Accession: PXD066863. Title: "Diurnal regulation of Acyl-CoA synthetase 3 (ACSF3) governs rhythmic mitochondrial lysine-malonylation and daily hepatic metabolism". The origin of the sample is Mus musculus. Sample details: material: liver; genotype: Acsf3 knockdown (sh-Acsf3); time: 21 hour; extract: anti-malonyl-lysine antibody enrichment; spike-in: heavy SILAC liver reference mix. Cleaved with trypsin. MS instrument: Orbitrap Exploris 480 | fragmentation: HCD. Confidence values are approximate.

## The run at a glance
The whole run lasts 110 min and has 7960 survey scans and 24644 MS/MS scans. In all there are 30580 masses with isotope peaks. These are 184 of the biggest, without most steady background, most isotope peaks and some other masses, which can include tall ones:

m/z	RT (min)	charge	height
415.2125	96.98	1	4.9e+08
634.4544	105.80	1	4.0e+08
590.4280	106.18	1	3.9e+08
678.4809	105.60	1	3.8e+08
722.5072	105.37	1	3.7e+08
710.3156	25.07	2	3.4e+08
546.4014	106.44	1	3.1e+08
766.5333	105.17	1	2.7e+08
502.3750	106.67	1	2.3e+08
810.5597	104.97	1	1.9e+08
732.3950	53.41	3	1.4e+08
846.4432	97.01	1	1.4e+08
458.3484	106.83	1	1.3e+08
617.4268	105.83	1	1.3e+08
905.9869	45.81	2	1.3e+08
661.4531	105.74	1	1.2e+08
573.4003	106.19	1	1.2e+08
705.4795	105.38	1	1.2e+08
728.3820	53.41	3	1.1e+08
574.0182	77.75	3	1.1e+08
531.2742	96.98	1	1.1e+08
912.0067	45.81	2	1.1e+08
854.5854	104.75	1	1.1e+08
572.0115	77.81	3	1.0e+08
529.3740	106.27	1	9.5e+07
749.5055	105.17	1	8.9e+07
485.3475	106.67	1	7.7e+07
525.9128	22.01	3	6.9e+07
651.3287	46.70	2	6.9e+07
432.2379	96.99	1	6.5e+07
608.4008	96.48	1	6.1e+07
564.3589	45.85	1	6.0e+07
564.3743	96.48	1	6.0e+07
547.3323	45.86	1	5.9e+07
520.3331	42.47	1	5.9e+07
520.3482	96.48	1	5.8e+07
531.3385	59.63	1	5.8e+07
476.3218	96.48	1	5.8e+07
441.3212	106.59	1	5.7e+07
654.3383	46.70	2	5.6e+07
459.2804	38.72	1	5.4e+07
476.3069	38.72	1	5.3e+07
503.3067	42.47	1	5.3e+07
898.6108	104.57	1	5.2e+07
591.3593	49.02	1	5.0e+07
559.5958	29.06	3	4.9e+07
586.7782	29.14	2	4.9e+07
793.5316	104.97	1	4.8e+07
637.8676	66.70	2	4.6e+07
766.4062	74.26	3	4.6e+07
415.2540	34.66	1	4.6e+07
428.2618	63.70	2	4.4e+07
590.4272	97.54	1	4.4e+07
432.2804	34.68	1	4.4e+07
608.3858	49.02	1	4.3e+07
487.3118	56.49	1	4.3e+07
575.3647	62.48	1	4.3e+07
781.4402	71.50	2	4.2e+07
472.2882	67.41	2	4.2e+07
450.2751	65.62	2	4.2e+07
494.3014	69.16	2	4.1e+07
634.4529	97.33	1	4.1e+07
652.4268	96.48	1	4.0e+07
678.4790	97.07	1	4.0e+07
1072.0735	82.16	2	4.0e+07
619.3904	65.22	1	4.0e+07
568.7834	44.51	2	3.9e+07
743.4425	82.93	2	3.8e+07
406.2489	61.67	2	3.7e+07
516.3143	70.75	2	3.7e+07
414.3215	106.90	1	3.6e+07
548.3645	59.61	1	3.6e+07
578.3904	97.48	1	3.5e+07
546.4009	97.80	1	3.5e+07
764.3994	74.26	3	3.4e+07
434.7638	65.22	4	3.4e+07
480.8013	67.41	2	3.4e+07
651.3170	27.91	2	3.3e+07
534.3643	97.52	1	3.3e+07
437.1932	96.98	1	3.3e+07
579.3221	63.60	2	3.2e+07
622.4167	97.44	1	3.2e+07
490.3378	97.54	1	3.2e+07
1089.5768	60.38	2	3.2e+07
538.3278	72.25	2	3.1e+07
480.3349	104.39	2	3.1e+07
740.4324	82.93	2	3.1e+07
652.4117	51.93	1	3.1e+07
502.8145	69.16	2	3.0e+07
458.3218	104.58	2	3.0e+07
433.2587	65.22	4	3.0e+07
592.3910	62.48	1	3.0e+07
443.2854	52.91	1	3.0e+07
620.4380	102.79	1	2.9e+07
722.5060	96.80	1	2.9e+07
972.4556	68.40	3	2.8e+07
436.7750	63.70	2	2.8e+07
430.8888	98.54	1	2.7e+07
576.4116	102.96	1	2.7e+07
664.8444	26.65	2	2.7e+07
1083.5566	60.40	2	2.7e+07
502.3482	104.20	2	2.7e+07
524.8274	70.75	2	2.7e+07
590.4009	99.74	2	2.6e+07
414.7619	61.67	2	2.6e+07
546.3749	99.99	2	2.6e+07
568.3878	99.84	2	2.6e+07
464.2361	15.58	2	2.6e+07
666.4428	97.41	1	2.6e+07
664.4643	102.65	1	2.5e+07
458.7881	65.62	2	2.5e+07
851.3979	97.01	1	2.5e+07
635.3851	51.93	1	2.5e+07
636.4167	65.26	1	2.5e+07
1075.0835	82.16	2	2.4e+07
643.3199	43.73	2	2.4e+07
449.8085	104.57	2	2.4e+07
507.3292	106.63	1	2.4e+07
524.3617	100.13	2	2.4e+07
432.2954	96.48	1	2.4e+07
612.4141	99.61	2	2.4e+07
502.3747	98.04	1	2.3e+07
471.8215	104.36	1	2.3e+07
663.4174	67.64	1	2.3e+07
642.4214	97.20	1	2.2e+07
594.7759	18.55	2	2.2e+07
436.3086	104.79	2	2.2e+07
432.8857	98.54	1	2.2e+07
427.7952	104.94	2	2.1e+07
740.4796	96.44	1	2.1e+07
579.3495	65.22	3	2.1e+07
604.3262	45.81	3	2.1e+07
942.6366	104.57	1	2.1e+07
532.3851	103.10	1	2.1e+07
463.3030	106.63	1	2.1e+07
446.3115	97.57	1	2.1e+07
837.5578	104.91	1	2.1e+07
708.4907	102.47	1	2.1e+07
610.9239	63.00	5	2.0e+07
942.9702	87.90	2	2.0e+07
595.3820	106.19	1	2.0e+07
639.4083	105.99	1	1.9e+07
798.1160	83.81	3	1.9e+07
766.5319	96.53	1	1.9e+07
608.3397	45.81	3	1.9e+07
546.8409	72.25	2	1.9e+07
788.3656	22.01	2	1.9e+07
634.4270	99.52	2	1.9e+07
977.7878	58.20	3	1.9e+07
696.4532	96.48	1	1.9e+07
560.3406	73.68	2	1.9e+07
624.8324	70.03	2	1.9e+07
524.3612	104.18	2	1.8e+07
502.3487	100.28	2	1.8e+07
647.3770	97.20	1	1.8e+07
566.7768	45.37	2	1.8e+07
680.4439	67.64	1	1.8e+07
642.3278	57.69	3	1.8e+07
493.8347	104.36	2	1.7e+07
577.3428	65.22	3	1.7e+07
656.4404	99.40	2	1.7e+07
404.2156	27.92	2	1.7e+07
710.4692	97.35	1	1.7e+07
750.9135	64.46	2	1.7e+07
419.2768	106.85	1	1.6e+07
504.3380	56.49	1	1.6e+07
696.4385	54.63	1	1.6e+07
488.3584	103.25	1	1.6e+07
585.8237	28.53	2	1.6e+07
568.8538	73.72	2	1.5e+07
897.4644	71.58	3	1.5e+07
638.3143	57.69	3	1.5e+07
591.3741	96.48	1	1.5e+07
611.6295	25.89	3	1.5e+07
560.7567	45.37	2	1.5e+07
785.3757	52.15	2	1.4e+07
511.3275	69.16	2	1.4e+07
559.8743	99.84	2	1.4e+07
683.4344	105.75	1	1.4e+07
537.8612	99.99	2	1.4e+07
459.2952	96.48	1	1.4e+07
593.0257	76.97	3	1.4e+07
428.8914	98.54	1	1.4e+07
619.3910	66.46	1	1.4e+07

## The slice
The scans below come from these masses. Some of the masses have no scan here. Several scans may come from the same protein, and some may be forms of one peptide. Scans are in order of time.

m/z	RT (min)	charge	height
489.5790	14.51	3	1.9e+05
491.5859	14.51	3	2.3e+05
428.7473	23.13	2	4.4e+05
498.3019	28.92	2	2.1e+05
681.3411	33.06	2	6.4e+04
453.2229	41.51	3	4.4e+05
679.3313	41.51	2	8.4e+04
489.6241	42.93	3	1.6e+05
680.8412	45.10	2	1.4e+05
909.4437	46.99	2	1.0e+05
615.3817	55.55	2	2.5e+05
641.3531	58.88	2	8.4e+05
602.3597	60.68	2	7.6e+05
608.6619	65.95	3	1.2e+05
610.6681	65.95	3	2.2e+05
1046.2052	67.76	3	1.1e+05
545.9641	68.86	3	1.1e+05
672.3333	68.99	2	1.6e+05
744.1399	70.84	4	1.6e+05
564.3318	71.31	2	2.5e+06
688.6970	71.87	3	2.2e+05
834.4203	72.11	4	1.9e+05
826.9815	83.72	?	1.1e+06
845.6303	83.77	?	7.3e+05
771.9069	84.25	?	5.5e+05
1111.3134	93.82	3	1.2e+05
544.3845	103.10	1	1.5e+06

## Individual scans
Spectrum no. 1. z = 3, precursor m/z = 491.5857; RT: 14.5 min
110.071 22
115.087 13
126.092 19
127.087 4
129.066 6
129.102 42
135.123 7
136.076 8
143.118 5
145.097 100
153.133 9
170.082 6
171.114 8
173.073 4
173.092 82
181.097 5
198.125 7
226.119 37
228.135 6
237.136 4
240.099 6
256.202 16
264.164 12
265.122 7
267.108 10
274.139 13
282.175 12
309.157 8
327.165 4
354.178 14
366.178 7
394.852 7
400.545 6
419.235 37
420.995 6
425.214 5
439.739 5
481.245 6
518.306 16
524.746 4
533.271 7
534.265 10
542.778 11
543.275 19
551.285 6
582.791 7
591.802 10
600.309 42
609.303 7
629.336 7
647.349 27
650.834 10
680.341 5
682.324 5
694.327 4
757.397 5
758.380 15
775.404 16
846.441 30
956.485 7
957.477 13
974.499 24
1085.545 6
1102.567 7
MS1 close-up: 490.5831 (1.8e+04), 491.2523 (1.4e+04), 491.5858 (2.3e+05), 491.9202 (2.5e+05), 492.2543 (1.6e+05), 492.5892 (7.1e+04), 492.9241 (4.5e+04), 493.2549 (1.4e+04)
Match: TATPQQAQEVHEK(+6) [99%]
Interpreted peaks: [(110.071, "imm H"), (135.123, "y1-H2O"), (145.097, "a2"), (153.133, "y1"), (173.092, "b2"), (198.125, "internal-PQ-CO"), (226.119, "internal-PQ"), (237.136, "internal-VH"), (264.164, "y2-H2O"), (267.108, "internal-HE"), (274.139, "b3"), (282.175, "y2"), (309.157, "internal-TPQ-H2O"), (327.165, "internal-TPQ"), (354.178, "internal-PQQ"), (366.178, "internal-EVH"), (400.545, "y10^3"), (419.235, "y3"), (425.214, "internal-PQQA"), (481.245, "b5-H2O"), (518.306, "y4"), (542.778, "y9-H2O^2"), (543.275, "y9-NH3^2"), (591.802, "y10-NH3^2"), (600.309, "y10^2"), (609.303, "b6-H2O"), (629.336, "y5-H2O"), (647.349, "y5"), (650.834, "y11^2"), (680.341, "b7-H2O"), (757.397, "y6-H2O"), (758.380, "y6-NH3"), (775.404, "y6"), (846.441, "y7"), (956.485, "y8-H2O"), (957.477, "y8-NH3"), (974.499, "y8"), (1102.567, "y9")]

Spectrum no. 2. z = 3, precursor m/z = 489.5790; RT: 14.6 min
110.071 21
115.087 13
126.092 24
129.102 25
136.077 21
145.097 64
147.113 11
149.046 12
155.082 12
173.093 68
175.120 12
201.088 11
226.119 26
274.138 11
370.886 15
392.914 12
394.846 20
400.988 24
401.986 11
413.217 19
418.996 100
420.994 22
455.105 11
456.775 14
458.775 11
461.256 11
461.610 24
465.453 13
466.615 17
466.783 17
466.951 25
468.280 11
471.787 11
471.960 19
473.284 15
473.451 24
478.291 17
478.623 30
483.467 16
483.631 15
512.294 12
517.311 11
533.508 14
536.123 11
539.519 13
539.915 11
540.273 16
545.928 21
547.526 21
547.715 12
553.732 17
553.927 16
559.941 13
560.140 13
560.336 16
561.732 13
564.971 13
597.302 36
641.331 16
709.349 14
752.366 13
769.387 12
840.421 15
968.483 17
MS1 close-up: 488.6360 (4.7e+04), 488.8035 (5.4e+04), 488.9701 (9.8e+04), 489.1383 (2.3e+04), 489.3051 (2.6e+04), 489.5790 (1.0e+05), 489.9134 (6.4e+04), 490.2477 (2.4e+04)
Compared with scan 1, the neutral mass is about 6.02 Da lighter. Recurring here: scan 1's b2 and b3. Shifted by that mass: that scan's y1 to 147.113, y3 to 413.217, y5 to 641.331, y6 to 769.387, y7 to 840.421.
Match: TATPQQAQEVHEK [99%]
Interpreted peaks: [(110.071, "imm H"), (129.102, "y1-H2O"), (145.097, "a2"), (147.113, "y1"), (155.082, "b2-H2O"), (173.093, "b2"), (274.138, "b3"), (413.217, "y3"), (597.302, "y10^2"), (641.331, "y5"), (752.366, "y6-NH3"), (769.387, "y6"), (840.421, "y7"), (968.483, "y8")]

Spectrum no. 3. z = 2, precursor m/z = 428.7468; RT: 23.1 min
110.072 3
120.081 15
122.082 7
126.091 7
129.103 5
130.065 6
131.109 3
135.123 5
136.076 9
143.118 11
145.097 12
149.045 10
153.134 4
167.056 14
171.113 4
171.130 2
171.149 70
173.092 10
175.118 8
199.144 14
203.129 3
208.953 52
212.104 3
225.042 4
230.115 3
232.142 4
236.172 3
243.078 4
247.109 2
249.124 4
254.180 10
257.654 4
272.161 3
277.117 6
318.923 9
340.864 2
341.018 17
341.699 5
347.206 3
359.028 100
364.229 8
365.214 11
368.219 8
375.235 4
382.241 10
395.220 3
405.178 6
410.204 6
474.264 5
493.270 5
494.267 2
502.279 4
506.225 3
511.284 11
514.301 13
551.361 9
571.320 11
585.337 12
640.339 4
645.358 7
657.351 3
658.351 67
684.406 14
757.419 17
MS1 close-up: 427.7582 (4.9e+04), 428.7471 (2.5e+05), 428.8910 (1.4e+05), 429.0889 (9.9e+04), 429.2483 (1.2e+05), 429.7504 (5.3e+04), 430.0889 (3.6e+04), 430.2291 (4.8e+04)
Match: VVFEQTK(+6) [99%]
Interpreted peaks: [(120.081, "imm F"), (135.123, "y1-H2O"), (153.134, "y1"), (171.149, "a2"), (199.144, "b2"), (236.172, "y2-H2O"), (254.180, "y2"), (364.229, "y3-H2O"), (365.214, "y3-NH3"), (382.241, "y3"), (405.178, "internal-FEQ"), (493.270, "y4-H2O"), (506.225, "internal-FEQT"), (511.284, "y4"), (640.339, "y5-H2O"), (658.351, "y5"), (757.419, "y6")]

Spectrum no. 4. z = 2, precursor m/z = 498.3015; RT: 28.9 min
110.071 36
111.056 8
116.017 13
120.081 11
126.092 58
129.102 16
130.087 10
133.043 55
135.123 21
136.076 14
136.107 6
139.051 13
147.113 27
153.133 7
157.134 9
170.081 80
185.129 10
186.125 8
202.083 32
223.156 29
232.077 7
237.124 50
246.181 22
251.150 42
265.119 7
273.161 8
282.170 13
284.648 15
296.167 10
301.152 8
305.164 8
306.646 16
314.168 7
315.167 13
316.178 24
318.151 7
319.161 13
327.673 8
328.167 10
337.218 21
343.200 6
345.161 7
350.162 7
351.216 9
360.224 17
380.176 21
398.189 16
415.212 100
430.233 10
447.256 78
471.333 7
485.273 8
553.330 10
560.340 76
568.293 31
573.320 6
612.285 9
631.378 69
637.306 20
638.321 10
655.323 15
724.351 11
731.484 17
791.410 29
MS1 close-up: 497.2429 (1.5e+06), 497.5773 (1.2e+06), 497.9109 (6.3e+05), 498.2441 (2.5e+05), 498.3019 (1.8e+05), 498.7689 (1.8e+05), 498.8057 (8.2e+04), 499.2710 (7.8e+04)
Match: TYFLK(+6)PSK(+6) [40%]
Interpreted peaks: [(120.081, "imm F"), (135.123, "y1-H2O"), (136.076, "imm Y"), (136.107, "y1-NH3"), (153.133, "y1"), (237.124, "a2"), (265.119, "b2"), (337.218, "y3"), (471.333, "y4"), (731.484, "y6")]

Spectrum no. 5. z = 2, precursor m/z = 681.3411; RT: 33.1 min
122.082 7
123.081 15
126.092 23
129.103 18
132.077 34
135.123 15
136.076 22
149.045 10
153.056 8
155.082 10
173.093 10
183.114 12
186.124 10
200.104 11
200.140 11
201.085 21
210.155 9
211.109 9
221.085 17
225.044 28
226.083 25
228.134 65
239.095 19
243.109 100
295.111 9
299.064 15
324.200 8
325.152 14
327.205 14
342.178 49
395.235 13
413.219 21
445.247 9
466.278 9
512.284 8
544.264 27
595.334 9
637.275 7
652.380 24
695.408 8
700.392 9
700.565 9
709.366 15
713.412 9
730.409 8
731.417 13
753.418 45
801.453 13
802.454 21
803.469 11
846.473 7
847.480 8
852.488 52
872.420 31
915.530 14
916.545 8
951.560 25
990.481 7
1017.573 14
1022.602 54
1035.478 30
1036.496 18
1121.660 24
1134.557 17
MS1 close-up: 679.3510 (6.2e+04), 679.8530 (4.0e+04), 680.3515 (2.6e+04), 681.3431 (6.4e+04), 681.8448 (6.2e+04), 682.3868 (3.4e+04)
Match: INVYYNEAAGNK(+6) [99%]
Interpreted peaks: [(135.123, "y1-H2O"), (136.076, "imm Y"), (200.104, "internal-AAG"), (200.140, "a2"), (211.109, "b2-NH3"), (228.134, "b2"), (243.109, "internal-AGN"), (324.200, "y3"), (327.205, "b3"), (395.235, "y4"), (466.278, "y5"), (709.366, "y7"), (872.420, "y8"), (1035.478, "y9"), (1134.557, "y10")]

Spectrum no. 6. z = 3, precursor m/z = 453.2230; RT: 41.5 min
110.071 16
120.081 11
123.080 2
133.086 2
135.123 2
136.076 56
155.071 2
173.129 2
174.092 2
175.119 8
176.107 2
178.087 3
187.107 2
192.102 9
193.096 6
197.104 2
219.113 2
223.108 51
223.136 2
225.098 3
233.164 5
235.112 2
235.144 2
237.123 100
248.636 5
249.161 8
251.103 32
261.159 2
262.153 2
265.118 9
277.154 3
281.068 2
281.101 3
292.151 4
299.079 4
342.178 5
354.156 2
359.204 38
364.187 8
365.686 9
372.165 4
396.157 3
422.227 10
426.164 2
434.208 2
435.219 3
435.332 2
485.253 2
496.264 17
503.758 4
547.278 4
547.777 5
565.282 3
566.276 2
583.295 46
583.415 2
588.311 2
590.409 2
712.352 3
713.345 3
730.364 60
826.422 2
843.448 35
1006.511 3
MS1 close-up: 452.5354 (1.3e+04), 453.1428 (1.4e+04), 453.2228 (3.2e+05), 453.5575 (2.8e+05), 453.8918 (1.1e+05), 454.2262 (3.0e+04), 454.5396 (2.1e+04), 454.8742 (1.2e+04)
Match: TYSYLFSHPSR [99%]
Interpreted peaks: [(110.071, "imm H"), (120.081, "imm F"), (136.076, "imm Y"), (175.119, "y1"), (197.104, "internal-SH-CO"), (223.108, "internal-YS-CO"), (225.098, "internal-SH"), (233.164, "internal-LF-CO"), (237.123, "a2"), (248.636, "y4^2"), (249.161, "internal-YL-CO"), (251.103, "internal-YS"), (261.159, "internal-LF"), (262.153, "y2"), (265.118, "b2"), (277.154, "internal-YL"), (292.151, "y5^2"), (342.178, "y3-NH3"), (354.156, "internal-FSH-H2O"), (359.204, "y3"), (364.187, "internal-SYL"), (365.686, "y6^2"), (372.165, "internal-FSH"), (422.227, "y7^2"), (485.253, "internal-LFSH"), (496.264, "y4"), (503.758, "y8^2"), (547.278, "y9^2"), (547.777, "y9^2 13C"), (565.282, "y5-H2O"), (583.295, "y5"), (712.352, "y6-H2O"), (730.364, "y6"), (826.422, "y7-NH3"), (843.448, "y7"), (1006.511, "y8")]

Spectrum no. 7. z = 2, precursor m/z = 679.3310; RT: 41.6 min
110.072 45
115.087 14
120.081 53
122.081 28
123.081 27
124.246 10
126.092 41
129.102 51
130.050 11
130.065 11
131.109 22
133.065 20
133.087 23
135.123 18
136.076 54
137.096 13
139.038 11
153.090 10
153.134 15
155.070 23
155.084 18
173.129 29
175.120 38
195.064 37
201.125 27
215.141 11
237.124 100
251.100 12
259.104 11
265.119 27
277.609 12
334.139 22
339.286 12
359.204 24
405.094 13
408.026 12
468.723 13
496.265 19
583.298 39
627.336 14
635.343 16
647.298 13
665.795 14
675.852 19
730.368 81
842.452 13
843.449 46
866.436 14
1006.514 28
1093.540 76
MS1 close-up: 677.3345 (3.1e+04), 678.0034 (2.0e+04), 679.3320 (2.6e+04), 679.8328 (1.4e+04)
The same neutral mass as scan 6, at another charge and at about the same time. Recurring here: that scan's b2, y1, y3, y4, y5, y6, y7 and y8.
Match: TYSYLFSHPSR [99%]
Interpreted peaks: [(110.072, "imm H"), (120.081, "imm F"), (136.076, "imm Y"), (175.120, "y1"), (237.124, "a2"), (265.119, "b2"), (334.139, "b3-H2O"), (359.204, "y3"), (496.265, "y4"), (583.298, "y5"), (730.368, "y6"), (843.449, "y7"), (1006.514, "y8"), (1093.540, "y9")]

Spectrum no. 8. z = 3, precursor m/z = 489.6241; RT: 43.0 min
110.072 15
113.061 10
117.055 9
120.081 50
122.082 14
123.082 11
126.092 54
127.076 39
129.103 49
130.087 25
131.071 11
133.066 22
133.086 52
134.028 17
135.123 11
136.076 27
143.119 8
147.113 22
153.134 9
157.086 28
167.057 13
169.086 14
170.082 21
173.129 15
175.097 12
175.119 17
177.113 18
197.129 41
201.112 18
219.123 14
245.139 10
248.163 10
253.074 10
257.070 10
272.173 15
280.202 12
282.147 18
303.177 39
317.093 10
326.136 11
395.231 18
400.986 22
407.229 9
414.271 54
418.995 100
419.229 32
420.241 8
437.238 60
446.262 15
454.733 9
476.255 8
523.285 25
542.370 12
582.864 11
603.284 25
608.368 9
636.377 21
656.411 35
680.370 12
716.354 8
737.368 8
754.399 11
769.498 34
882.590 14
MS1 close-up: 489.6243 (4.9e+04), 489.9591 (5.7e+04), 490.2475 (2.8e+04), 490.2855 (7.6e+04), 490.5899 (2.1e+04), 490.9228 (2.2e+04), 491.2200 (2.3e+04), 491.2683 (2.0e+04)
Match: QLEK(mal)ILNKPGLK [99%]
Interpreted peaks: [(129.103, "y1-H2O"), (130.087, "y1-NH3"), (147.113, "y1"), (414.271, "y4"), (542.370, "y5"), (656.411, "y6"), (680.370, "b5-H2O"), (769.498, "y7"), (882.590, "y8")]

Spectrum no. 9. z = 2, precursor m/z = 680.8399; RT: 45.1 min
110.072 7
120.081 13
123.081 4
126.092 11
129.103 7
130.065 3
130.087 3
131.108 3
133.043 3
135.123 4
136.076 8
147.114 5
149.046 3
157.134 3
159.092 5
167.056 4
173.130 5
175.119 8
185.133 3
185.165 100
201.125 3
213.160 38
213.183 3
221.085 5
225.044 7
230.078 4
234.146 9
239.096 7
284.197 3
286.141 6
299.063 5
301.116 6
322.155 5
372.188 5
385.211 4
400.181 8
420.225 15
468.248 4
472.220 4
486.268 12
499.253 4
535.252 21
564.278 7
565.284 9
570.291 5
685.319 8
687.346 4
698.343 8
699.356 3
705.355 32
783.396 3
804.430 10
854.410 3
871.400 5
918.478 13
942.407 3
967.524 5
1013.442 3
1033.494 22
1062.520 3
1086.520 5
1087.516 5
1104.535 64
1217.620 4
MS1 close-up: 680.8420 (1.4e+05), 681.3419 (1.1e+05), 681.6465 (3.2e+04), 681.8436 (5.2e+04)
Match: VIADNVK(mal)DWSK [99%]
Interpreted peaks: [(129.103, "y1-H2O"), (130.087, "y1-NH3"), (147.114, "y1"), (159.092, "imm W"), (185.165, "a2"), (213.160, "b2"), (234.146, "y2"), (284.197, "b3"), (301.116, "internal-ADN"), (400.181, "internal-ADNV"), (420.225, "y3"), (535.252, "y4"), (564.278, "b9^2")]

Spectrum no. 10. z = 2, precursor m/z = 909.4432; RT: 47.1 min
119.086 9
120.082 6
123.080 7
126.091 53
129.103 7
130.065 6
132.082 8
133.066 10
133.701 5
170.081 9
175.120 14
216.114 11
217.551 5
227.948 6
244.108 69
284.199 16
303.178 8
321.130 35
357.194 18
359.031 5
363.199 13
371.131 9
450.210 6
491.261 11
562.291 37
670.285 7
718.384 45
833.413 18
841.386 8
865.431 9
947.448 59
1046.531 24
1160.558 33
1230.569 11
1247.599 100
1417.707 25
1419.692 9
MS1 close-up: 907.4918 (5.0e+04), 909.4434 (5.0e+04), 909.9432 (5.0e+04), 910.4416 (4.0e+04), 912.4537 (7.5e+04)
Match: GWLK(mal)SNVNDGVAQSTR [99%]
Interpreted peaks: [(175.120, "y1"), (216.114, "a2"), (244.108, "b2"), (357.194, "b3"), (363.199, "y3"), (491.261, "y4"), (562.291, "y5"), (718.384, "y7"), (833.413, "y8"), (947.448, "y9"), (1046.531, "y10"), (1160.558, "y11"), (1230.569, "y12-NH3"), (1247.599, "y12")]

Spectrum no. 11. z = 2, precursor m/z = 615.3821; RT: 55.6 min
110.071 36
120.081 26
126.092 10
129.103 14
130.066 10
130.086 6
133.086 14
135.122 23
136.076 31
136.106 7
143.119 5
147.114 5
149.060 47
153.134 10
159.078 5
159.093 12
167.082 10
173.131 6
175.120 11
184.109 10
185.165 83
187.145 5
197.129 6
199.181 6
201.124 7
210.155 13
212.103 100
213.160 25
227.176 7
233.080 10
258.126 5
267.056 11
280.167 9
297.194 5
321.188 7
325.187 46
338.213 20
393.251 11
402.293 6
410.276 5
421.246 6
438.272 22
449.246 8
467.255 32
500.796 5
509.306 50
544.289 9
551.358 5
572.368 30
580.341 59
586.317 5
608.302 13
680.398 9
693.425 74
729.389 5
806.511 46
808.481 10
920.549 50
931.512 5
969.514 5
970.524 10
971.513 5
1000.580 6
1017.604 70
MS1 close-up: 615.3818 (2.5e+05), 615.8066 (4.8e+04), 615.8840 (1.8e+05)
Match: IVPNILLEQGK(+6) [99%]
Interpreted peaks: [(135.122, "y1-H2O"), (136.106, "y1-NH3"), (153.134, "y1"), (184.109, "internal-PN-CO"), (185.165, "a2"), (197.129, "internal-VP"), (199.181, "internal-IL-CO"), (210.155, "y2"), (212.103, "internal-PN"), (213.160, "b2"), (227.176, "internal-IL"), (321.188, "y3-NH3"), (325.187, "internal-PNI"), (338.213, "y3"), (438.272, "internal-PNIL"), (449.246, "y4-H2O"), (467.255, "y4"), (500.796, "y9-NH3^2"), (509.306, "y9^2"), (551.358, "internal-PNILL"), (580.341, "y5"), (680.398, "internal-PNILLE"), (693.425, "y6"), (806.511, "y7"), (920.549, "y8"), (1000.580, "y9-NH3"), (1017.604, "y9")]

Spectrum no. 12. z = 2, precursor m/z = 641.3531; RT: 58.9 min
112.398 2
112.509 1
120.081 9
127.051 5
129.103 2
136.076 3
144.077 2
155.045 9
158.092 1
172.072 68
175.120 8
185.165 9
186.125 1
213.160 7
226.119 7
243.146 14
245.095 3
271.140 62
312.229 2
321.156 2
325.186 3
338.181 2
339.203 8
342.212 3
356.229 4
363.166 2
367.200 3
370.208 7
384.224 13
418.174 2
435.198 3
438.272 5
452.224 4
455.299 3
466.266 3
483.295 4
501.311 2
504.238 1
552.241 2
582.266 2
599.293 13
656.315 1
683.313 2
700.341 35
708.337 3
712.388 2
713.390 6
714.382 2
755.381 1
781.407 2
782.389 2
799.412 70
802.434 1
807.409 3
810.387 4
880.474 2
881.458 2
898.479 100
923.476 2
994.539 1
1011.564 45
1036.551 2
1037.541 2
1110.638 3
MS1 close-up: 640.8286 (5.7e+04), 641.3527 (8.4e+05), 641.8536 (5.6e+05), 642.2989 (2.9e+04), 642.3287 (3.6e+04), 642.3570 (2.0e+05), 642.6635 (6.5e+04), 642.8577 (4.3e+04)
Match: GNVIVVTFNYR [99%]
Interpreted peaks: [(120.081, "imm F"), (136.076, "imm Y"), (144.077, "a2"), (155.045, "b2-NH3"), (158.092, "y1-NH3"), (172.072, "b2"), (175.120, "y1"), (185.165, "internal-VI-CO"), (213.160, "internal-VI"), (243.146, "a3"), (271.140, "b3"), (312.229, "internal-VIV"), (321.156, "y2-NH3"), (338.181, "y2"), (356.229, "a4"), (363.166, "internal-TFN"), (367.200, "b4-NH3"), (384.224, "b4"), (435.198, "y3-NH3"), (452.224, "y3"), (455.299, "a5"), (466.266, "b5-NH3"), (483.295, "b5"), (582.266, "y4-NH3"), (599.293, "y4"), (683.313, "y5-NH3"), (700.341, "y5"), (781.407, "y6-H2O"), (782.389, "y6-NH3"), (799.412, "y6"), (880.474, "y7-H2O"), (881.458, "y7-NH3"), (898.479, "y7"), (994.539, "y8-NH3"), (1011.564, "y8"), (1110.638, "y9")]

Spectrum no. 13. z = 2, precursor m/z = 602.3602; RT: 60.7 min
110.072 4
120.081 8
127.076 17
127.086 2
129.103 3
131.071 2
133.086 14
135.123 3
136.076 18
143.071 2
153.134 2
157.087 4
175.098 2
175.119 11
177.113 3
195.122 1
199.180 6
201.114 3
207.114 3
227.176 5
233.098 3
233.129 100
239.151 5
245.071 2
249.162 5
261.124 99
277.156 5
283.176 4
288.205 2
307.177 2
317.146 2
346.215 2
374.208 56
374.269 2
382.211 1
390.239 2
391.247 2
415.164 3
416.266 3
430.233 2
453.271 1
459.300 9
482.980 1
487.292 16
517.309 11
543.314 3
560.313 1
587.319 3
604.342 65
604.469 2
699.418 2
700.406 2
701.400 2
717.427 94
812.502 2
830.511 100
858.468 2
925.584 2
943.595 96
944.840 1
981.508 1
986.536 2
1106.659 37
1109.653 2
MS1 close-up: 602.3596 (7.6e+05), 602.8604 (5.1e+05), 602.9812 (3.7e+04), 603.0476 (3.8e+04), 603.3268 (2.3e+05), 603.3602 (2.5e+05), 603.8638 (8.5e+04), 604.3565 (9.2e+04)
Match: PYLLISTQIR [99%]
Interpreted peaks: [(136.076, "imm Y"), (175.119, "y1"), (199.180, "internal-LL-CO"), (227.176, "internal-LL"), (233.129, "a2"), (249.162, "internal-YL-CO"), (261.124, "b2"), (277.156, "internal-YL"), (288.205, "y2"), (317.146, "internal-STQ"), (346.215, "a3"), (374.208, "b3"), (390.239, "internal-YLL"), (416.266, "y3"), (430.233, "internal-ISTQ"), (459.300, "a4"), (487.292, "b4"), (517.309, "y4"), (587.319, "y5-NH3"), (604.342, "y5"), (699.418, "y6-H2O"), (700.406, "y6-NH3"), (717.427, "y6"), (812.502, "y7-H2O"), (830.511, "y7"), (925.584, "y8-H2O"), (943.595, "y8"), (1106.659, "y9")]

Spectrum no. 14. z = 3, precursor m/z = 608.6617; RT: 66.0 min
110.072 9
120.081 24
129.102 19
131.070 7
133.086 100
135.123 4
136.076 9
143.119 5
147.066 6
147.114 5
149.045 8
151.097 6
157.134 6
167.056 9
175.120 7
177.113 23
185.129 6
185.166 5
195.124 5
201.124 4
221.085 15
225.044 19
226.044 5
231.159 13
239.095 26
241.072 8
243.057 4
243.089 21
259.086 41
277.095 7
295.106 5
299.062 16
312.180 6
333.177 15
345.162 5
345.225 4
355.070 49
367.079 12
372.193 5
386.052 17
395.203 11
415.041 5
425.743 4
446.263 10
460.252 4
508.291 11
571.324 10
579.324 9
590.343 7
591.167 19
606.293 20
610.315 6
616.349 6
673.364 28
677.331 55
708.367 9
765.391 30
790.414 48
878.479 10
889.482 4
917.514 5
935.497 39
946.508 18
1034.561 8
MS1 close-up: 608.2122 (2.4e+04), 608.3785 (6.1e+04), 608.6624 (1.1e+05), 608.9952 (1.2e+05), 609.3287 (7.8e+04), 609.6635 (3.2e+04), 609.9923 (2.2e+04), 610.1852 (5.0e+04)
Match: VSHALAEGLGVIAC(cam)IGEK [99%]
Interpreted peaks: [(110.072, "imm H"), (129.102, "y1-H2O"), (147.114, "y1"), (333.177, "y3"), (345.162, "internal-IAC(cam)"), (395.203, "b4"), (446.263, "y4"), (508.291, "b5"), (579.324, "b6"), (606.293, "y5"), (677.331, "y6"), (708.367, "b7"), (765.391, "b8"), (790.414, "y7"), (878.479, "b9"), (889.482, "y8"), (935.497, "b10"), (946.508, "y9"), (1034.561, "b11")]

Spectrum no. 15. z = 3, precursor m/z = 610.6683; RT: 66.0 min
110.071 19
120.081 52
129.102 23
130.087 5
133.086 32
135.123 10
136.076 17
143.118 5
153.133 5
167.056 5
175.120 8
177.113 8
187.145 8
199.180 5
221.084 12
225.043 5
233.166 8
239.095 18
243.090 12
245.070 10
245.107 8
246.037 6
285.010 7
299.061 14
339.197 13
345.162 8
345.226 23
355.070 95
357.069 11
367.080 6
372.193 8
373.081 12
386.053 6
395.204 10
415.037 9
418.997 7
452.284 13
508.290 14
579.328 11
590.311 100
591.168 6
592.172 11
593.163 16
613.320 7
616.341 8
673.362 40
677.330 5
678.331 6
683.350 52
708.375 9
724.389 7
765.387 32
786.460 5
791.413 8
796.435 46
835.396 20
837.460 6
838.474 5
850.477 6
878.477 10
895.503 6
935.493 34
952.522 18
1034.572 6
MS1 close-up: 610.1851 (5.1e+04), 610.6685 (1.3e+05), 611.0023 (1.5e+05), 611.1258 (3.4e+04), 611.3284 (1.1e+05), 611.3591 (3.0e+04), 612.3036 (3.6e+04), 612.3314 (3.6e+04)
Against scan 14, the neutral mass is about 6.02 Da heavier. The peaks in common include scan 14's b4, b5, b6, b7, b8, b9, b10 and b11. Moved by the same mass: scan 14's y1 to 153.133, y3 to 339.197, y4 to 452.284, y6 to 683.350, y7 to 796.435.
Match: VSHALAEGLGVIAC(cam)IGEK(+6) [99%]
Interpreted peaks: [(110.071, "imm H"), (135.123, "y1-H2O"), (153.133, "y1"), (339.197, "y3"), (345.162, "internal-IAC(cam)"), (395.204, "b4"), (452.284, "y4"), (508.290, "b5"), (579.328, "b6"), (683.350, "y6"), (708.375, "b7"), (765.387, "b8"), (796.435, "y7"), (850.477, "a9"), (878.477, "b9"), (895.503, "y8"), (935.493, "b10"), (952.522, "y9"), (1034.572, "b11")]

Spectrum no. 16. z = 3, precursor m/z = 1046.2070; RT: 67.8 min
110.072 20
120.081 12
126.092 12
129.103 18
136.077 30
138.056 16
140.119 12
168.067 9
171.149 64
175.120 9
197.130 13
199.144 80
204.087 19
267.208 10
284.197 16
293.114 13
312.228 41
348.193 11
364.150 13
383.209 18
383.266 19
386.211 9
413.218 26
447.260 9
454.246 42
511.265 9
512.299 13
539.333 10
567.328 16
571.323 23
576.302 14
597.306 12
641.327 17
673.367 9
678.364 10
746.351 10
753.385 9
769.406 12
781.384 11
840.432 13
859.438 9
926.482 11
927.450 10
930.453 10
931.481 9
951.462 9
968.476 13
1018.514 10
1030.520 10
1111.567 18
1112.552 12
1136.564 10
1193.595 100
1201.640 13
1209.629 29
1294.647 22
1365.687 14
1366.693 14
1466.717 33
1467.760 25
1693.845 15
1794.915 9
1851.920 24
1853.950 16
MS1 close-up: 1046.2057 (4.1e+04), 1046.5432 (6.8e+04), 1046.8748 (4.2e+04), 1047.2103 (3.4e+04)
Against scan 2, this peptide measures about 1669.88 Da heavier. Shared peaks include that scan's y3, y5, y7, y8 and y10^2.
Match: VVLAYEPVWAIGTGK(mal)TATPQQAQEVHEK [90%]
Interpreted peaks: [(110.072, "imm H"), (129.103, "y1-H2O"), (136.077, "imm Y"), (171.149, "a2"), (197.130, "internal-PV"), (199.144, "b2"), (284.197, "internal-VLA"), (293.114, "internal-YE"), (312.228, "b3"), (348.193, "internal-LAY"), (364.150, "internal-AYE"), (383.209, "internal-PVW"), (383.266, "b4"), (413.218, "y3"), (447.260, "internal-VLAY"), (454.246, "internal-PVWA"), (567.328, "internal-PVWAI"), (597.306, "y10^2"), (641.327, "y5"), (840.432, "y7"), (951.462, "y8-NH3"), (968.476, "y8"), (1193.595, "y10"), (1294.647, "y11"), (1365.687, "y12"), (1366.693, "y12 13C"), (1466.717, "y13")]

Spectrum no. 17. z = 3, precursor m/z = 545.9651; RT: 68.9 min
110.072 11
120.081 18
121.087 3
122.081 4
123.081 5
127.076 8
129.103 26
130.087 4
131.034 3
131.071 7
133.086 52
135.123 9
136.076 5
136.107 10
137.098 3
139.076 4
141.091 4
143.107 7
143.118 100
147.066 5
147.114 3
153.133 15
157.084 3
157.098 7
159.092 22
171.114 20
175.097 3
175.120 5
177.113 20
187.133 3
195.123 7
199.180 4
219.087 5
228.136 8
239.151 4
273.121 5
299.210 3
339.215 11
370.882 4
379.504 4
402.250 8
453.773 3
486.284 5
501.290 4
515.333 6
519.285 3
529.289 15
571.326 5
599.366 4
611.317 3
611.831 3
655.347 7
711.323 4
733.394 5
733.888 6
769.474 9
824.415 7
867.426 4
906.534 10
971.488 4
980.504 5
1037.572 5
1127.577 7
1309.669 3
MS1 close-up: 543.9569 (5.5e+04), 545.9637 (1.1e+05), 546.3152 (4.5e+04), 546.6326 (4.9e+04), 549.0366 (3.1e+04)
Match: GIGVSGQMHGILFWK(+6) [99%]
Interpreted peaks: [(110.072, "imm H"), (120.081, "imm F"), (129.103, "internal-GV-CO"), (135.123, "y1-H2O"), (136.107, "y1-NH3"), (143.118, "a2"), (153.133, "y1"), (157.098, "internal-GV"), (159.092, "imm W"), (171.114, "b2"), (228.136, "b3"), (273.121, "internal-SGQ"), (339.215, "y2"), (453.773, "y7^2"), (486.284, "y3"), (519.285, "y8^2"), (599.366, "y4"), (611.831, "y10^2"), (655.347, "y11^2"), (733.394, "y13^2"), (769.474, "y6"), (867.426, "b9"), (906.534, "y7"), (1037.572, "y8")]

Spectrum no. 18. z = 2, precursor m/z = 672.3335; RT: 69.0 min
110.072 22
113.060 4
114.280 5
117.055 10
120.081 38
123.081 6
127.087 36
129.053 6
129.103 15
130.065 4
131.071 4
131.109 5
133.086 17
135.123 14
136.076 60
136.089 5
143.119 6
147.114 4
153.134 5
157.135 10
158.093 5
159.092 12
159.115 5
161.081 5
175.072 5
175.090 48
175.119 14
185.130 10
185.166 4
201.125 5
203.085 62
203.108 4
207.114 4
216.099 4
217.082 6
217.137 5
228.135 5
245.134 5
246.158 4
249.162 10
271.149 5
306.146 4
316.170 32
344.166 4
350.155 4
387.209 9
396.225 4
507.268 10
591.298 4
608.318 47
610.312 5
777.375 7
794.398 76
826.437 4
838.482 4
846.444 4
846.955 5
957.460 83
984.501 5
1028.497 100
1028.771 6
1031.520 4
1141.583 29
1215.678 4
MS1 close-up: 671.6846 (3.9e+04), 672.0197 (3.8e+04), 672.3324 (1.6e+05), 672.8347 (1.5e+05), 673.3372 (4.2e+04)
Match: AMIAYWTNFAR [99%]
Interpreted peaks: [(120.081, "imm F"), (136.076, "imm Y"), (157.135, "internal-IA-CO"), (158.093, "y1-NH3"), (159.092, "imm W"), (175.090, "a2"), (175.119, "y1"), (185.130, "internal-IA"), (203.085, "b2"), (216.099, "internal-TN"), (217.137, "internal-MI-CO"), (245.134, "internal-MI"), (246.158, "y2"), (316.170, "b3"), (387.209, "b4"), (507.268, "y4"), (591.298, "y5-NH3"), (608.318, "y5"), (777.375, "y6-NH3"), (794.398, "y6"), (957.460, "y7"), (1028.497, "y8"), (1141.583, "y9")]

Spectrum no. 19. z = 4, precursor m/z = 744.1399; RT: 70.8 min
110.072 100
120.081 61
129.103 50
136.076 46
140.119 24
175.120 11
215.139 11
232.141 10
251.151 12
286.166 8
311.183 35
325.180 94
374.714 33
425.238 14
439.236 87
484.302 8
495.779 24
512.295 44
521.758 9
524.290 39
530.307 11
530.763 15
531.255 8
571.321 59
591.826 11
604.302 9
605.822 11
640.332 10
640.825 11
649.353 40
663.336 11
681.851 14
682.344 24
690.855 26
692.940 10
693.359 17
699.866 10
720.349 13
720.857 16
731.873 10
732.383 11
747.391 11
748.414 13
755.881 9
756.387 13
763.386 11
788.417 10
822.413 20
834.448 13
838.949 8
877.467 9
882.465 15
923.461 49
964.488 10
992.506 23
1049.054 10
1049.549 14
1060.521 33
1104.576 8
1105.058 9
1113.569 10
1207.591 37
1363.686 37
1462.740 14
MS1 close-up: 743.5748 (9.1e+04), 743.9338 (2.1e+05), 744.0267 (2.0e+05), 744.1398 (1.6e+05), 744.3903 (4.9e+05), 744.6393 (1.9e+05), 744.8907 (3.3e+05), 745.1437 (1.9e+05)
Match: RAVNAHVELGYSTLVGVFHTEYGALNR [99%]
Interpreted peaks: [(110.072, "imm H"), (120.081, "imm F"), (136.076, "imm Y"), (175.120, "y1"), (215.139, "internal-TL"), (325.180, "b6^2"), (374.714, "b7^2"), (439.236, "b8^2"), (484.302, "a5"), (495.779, "b9^2"), (512.295, "b5"), (521.758, "y9-H2O^2"), (524.290, "b10^2"), (530.307, "y5"), (530.763, "y9^2"), (604.302, "y10^2"), (605.822, "b11^2"), (640.332, "b12-H2O^2"), (640.825, "b12-NH3^2"), (649.353, "b6"), (682.344, "y12^2"), (690.855, "b13-H2O^2"), (699.866, "b13^2"), (731.873, "y13^2"), (747.391, "b14-H2O^2"), (748.414, "b7"), (788.417, "y14^2"), (822.413, "y7"), (834.448, "b16^2"), (838.949, "y15^2"), (877.467, "b8"), (882.465, "y16^2"), (923.461, "y8"), (992.506, "y18^2"), (1049.054, "y19^2"), (1049.549, "y19^2 13C"), (1060.521, "y9"), (1105.058, "y20-NH3^2"), (1113.569, "y20^2"), (1207.591, "y10"), (1363.686, "y12"), (1462.740, "y13")]

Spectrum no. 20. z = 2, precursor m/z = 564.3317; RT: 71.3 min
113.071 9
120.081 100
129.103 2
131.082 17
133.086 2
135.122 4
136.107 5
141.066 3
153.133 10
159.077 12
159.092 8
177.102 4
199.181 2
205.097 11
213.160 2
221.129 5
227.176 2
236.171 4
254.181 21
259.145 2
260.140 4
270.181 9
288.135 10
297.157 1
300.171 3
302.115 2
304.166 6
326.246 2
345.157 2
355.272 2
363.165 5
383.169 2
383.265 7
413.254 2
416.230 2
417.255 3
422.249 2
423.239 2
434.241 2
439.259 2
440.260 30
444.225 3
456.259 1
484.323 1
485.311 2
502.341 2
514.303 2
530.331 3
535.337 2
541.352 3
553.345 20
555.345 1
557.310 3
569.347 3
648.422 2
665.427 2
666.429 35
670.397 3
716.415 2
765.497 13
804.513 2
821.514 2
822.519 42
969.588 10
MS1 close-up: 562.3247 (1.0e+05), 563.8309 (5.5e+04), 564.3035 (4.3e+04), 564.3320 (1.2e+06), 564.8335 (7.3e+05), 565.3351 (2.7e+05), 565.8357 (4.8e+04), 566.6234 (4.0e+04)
Match: GTFGVLLWTK(+6) [99%]
Interpreted peaks: [(120.081, "imm F"), (131.082, "a2"), (135.122, "y1-H2O"), (136.107, "y1-NH3"), (141.066, "b2-H2O"), (153.133, "y1"), (159.077, "b2"), (159.092, "imm W"), (177.102, "internal-FG-CO"), (199.181, "internal-LL-CO"), (205.097, "internal-FG"), (213.160, "internal-VL"), (227.176, "internal-LL"), (236.171, "y2-H2O"), (254.181, "y2"), (270.181, "internal-GVL"), (288.135, "b3-H2O"), (300.171, "internal-LW"), (304.166, "internal-FGV"), (326.246, "internal-VLL"), (345.157, "b4-H2O"), (363.165, "b4"), (383.265, "internal-GVLL"), (413.254, "internal-LLW"), (422.249, "y3-H2O"), (423.239, "y3-NH3"), (440.260, "y3"), (444.225, "b5-H2O"), (514.303, "internal-LLWT"), (535.337, "y4-H2O"), (553.345, "y4"), (557.310, "b6-H2O"), (648.422, "y5-H2O"), (666.429, "y5"), (670.397, "b7-H2O"), (765.497, "y6"), (804.513, "y7-H2O"), (822.519, "y7"), (969.588, "y8")]

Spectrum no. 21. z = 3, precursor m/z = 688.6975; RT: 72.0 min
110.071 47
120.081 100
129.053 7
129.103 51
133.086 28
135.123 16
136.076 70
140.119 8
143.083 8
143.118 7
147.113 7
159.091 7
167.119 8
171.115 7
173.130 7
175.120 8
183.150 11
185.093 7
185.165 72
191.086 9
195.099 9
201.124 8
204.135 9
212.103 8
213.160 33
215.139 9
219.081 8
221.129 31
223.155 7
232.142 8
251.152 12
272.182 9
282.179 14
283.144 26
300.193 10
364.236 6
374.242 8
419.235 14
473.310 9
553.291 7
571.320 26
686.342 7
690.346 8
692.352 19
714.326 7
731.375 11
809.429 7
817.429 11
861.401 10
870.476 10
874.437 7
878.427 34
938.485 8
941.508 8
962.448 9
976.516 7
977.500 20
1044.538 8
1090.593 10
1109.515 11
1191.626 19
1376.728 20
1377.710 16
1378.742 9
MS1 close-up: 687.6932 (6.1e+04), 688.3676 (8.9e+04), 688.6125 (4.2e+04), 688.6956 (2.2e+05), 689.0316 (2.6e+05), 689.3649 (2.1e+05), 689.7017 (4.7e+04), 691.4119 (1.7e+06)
Match: VLSMTGVGQTLVWC(cam)LHK(+6)E [99%]
Interpreted peaks: [(110.071, "imm H"), (159.091, "imm W"), (185.165, "a2"), (213.160, "b2"), (282.179, "y2"), (300.193, "b3"), (419.235, "y3"), (692.352, "y5"), (817.429, "y14^2"), (861.401, "y6-NH3"), (874.437, "y15-NH3^2"), (878.427, "y6"), (977.500, "y7"), (1090.593, "y8"), (1191.626, "y9"), (1376.728, "y11")]

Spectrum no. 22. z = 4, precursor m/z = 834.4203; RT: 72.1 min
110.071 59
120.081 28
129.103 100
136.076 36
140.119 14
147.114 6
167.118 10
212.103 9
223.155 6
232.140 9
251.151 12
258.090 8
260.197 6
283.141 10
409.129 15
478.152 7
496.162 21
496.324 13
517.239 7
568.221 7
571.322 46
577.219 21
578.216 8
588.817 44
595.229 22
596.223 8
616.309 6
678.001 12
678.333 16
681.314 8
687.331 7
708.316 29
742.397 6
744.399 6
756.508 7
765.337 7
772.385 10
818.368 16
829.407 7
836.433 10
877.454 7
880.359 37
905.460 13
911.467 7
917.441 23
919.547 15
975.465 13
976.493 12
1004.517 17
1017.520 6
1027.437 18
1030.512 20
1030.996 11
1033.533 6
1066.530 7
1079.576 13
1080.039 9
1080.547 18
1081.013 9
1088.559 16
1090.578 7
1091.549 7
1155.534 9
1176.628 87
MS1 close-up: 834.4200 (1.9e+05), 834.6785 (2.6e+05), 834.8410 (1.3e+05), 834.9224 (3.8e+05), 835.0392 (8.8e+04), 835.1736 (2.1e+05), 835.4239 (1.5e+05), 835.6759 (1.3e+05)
Match: no peptide assigned

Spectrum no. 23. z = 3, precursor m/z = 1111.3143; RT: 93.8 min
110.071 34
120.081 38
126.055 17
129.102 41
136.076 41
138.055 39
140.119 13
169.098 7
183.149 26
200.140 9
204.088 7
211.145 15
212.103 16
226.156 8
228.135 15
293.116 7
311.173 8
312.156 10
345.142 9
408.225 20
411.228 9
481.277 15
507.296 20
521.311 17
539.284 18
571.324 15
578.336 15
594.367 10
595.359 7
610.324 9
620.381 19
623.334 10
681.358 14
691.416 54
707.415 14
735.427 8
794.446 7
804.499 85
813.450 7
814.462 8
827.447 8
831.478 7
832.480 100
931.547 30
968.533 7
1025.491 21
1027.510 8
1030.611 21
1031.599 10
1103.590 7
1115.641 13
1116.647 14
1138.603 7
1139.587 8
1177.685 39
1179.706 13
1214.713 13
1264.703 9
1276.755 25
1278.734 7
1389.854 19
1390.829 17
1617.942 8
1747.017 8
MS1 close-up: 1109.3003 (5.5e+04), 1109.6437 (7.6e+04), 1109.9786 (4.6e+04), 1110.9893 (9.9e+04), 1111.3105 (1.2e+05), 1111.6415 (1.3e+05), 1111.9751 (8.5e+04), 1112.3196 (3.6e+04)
Match: no peptide assigned

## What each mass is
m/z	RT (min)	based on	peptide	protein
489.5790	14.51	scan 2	TATPQQAQEVHEK	Tpi1
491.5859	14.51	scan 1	TATPQQAQEVHEK(+6)	Tpi1
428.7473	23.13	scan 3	VVFEQTK(+6)	Tpi1
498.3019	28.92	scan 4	TYFLK(+6)PSK(+6) (only a guess)	Nipsnap3b, if the peptide is right
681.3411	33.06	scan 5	INVYYNEAAGNK(+6)	Tubb2a
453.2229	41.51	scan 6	TYSYLFSHPSR	Cel
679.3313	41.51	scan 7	TYSYLFSHPSR	Cel
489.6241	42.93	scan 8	QLEK(mal)ILNKPGLK	Akr1c19
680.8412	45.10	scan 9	VIADNVK(mal)DWSK	Tpi1
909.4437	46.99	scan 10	GWLK(mal)SNVNDGVAQSTR	Tpi1
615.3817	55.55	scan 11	IVPNILLEQGK(+6)	Cs
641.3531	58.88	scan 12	GNVIVVTFNYR	Cel
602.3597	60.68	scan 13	PYLLISTQIR	Gchfr
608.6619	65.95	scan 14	VSHALAEGLGVIAC(cam)IGEK	Tpi1
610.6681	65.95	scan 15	VSHALAEGLGVIAC(cam)IGEK(+6)	Tpi1
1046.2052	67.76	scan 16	VVLAYEPVWAIGTGK(mal)TATPQQAQEVHEK	Tpi1
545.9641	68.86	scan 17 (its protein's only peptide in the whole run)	GIGVSGQMHGILFWK(+6)	Shpk (rests on one peptide)
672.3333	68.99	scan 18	AMIAYWTNFAR	Cel
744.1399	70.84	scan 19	RAVNAHVELGYSTLVGVFHTEYGALNR	Nipsnap3b
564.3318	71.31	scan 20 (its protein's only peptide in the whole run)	GTFGVLLWTK(+6)	Gstt2 (rests on one peptide)
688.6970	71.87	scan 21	VLSMTGVGQTLVWC(cam)LHK(+6)E	Gchfr
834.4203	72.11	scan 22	unassigned	-
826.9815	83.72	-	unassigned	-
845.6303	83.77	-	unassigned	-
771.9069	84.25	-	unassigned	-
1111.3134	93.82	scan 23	unassigned	-
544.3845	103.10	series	likely a PEG-type polymer or detergent, in a series 44.026 Da apart in neutral mass	-

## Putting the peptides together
- Scans 1, 2, 3, 9, 10, 14, 15 and 16: 6 peptides of Triosephosphate isomerase (Tpi1, P17751). These scans cover residues 114-131, 143-188 and 191-206 of its 249 residues.
- Scans 6, 7, 12 and 18: 3 peptides of Bile salt-activated lipase (Cel, Q64285). These scans cover residues 154-164, 433-443 and 483-493 of its 599 residues.
- Scans 13 and 21: 2 peptides of GTP cyclohydrolase 1 feedback regulatory protein (Gchfr, P99025). These scans cover residues 2-11 and 67-84 of its 84 residues.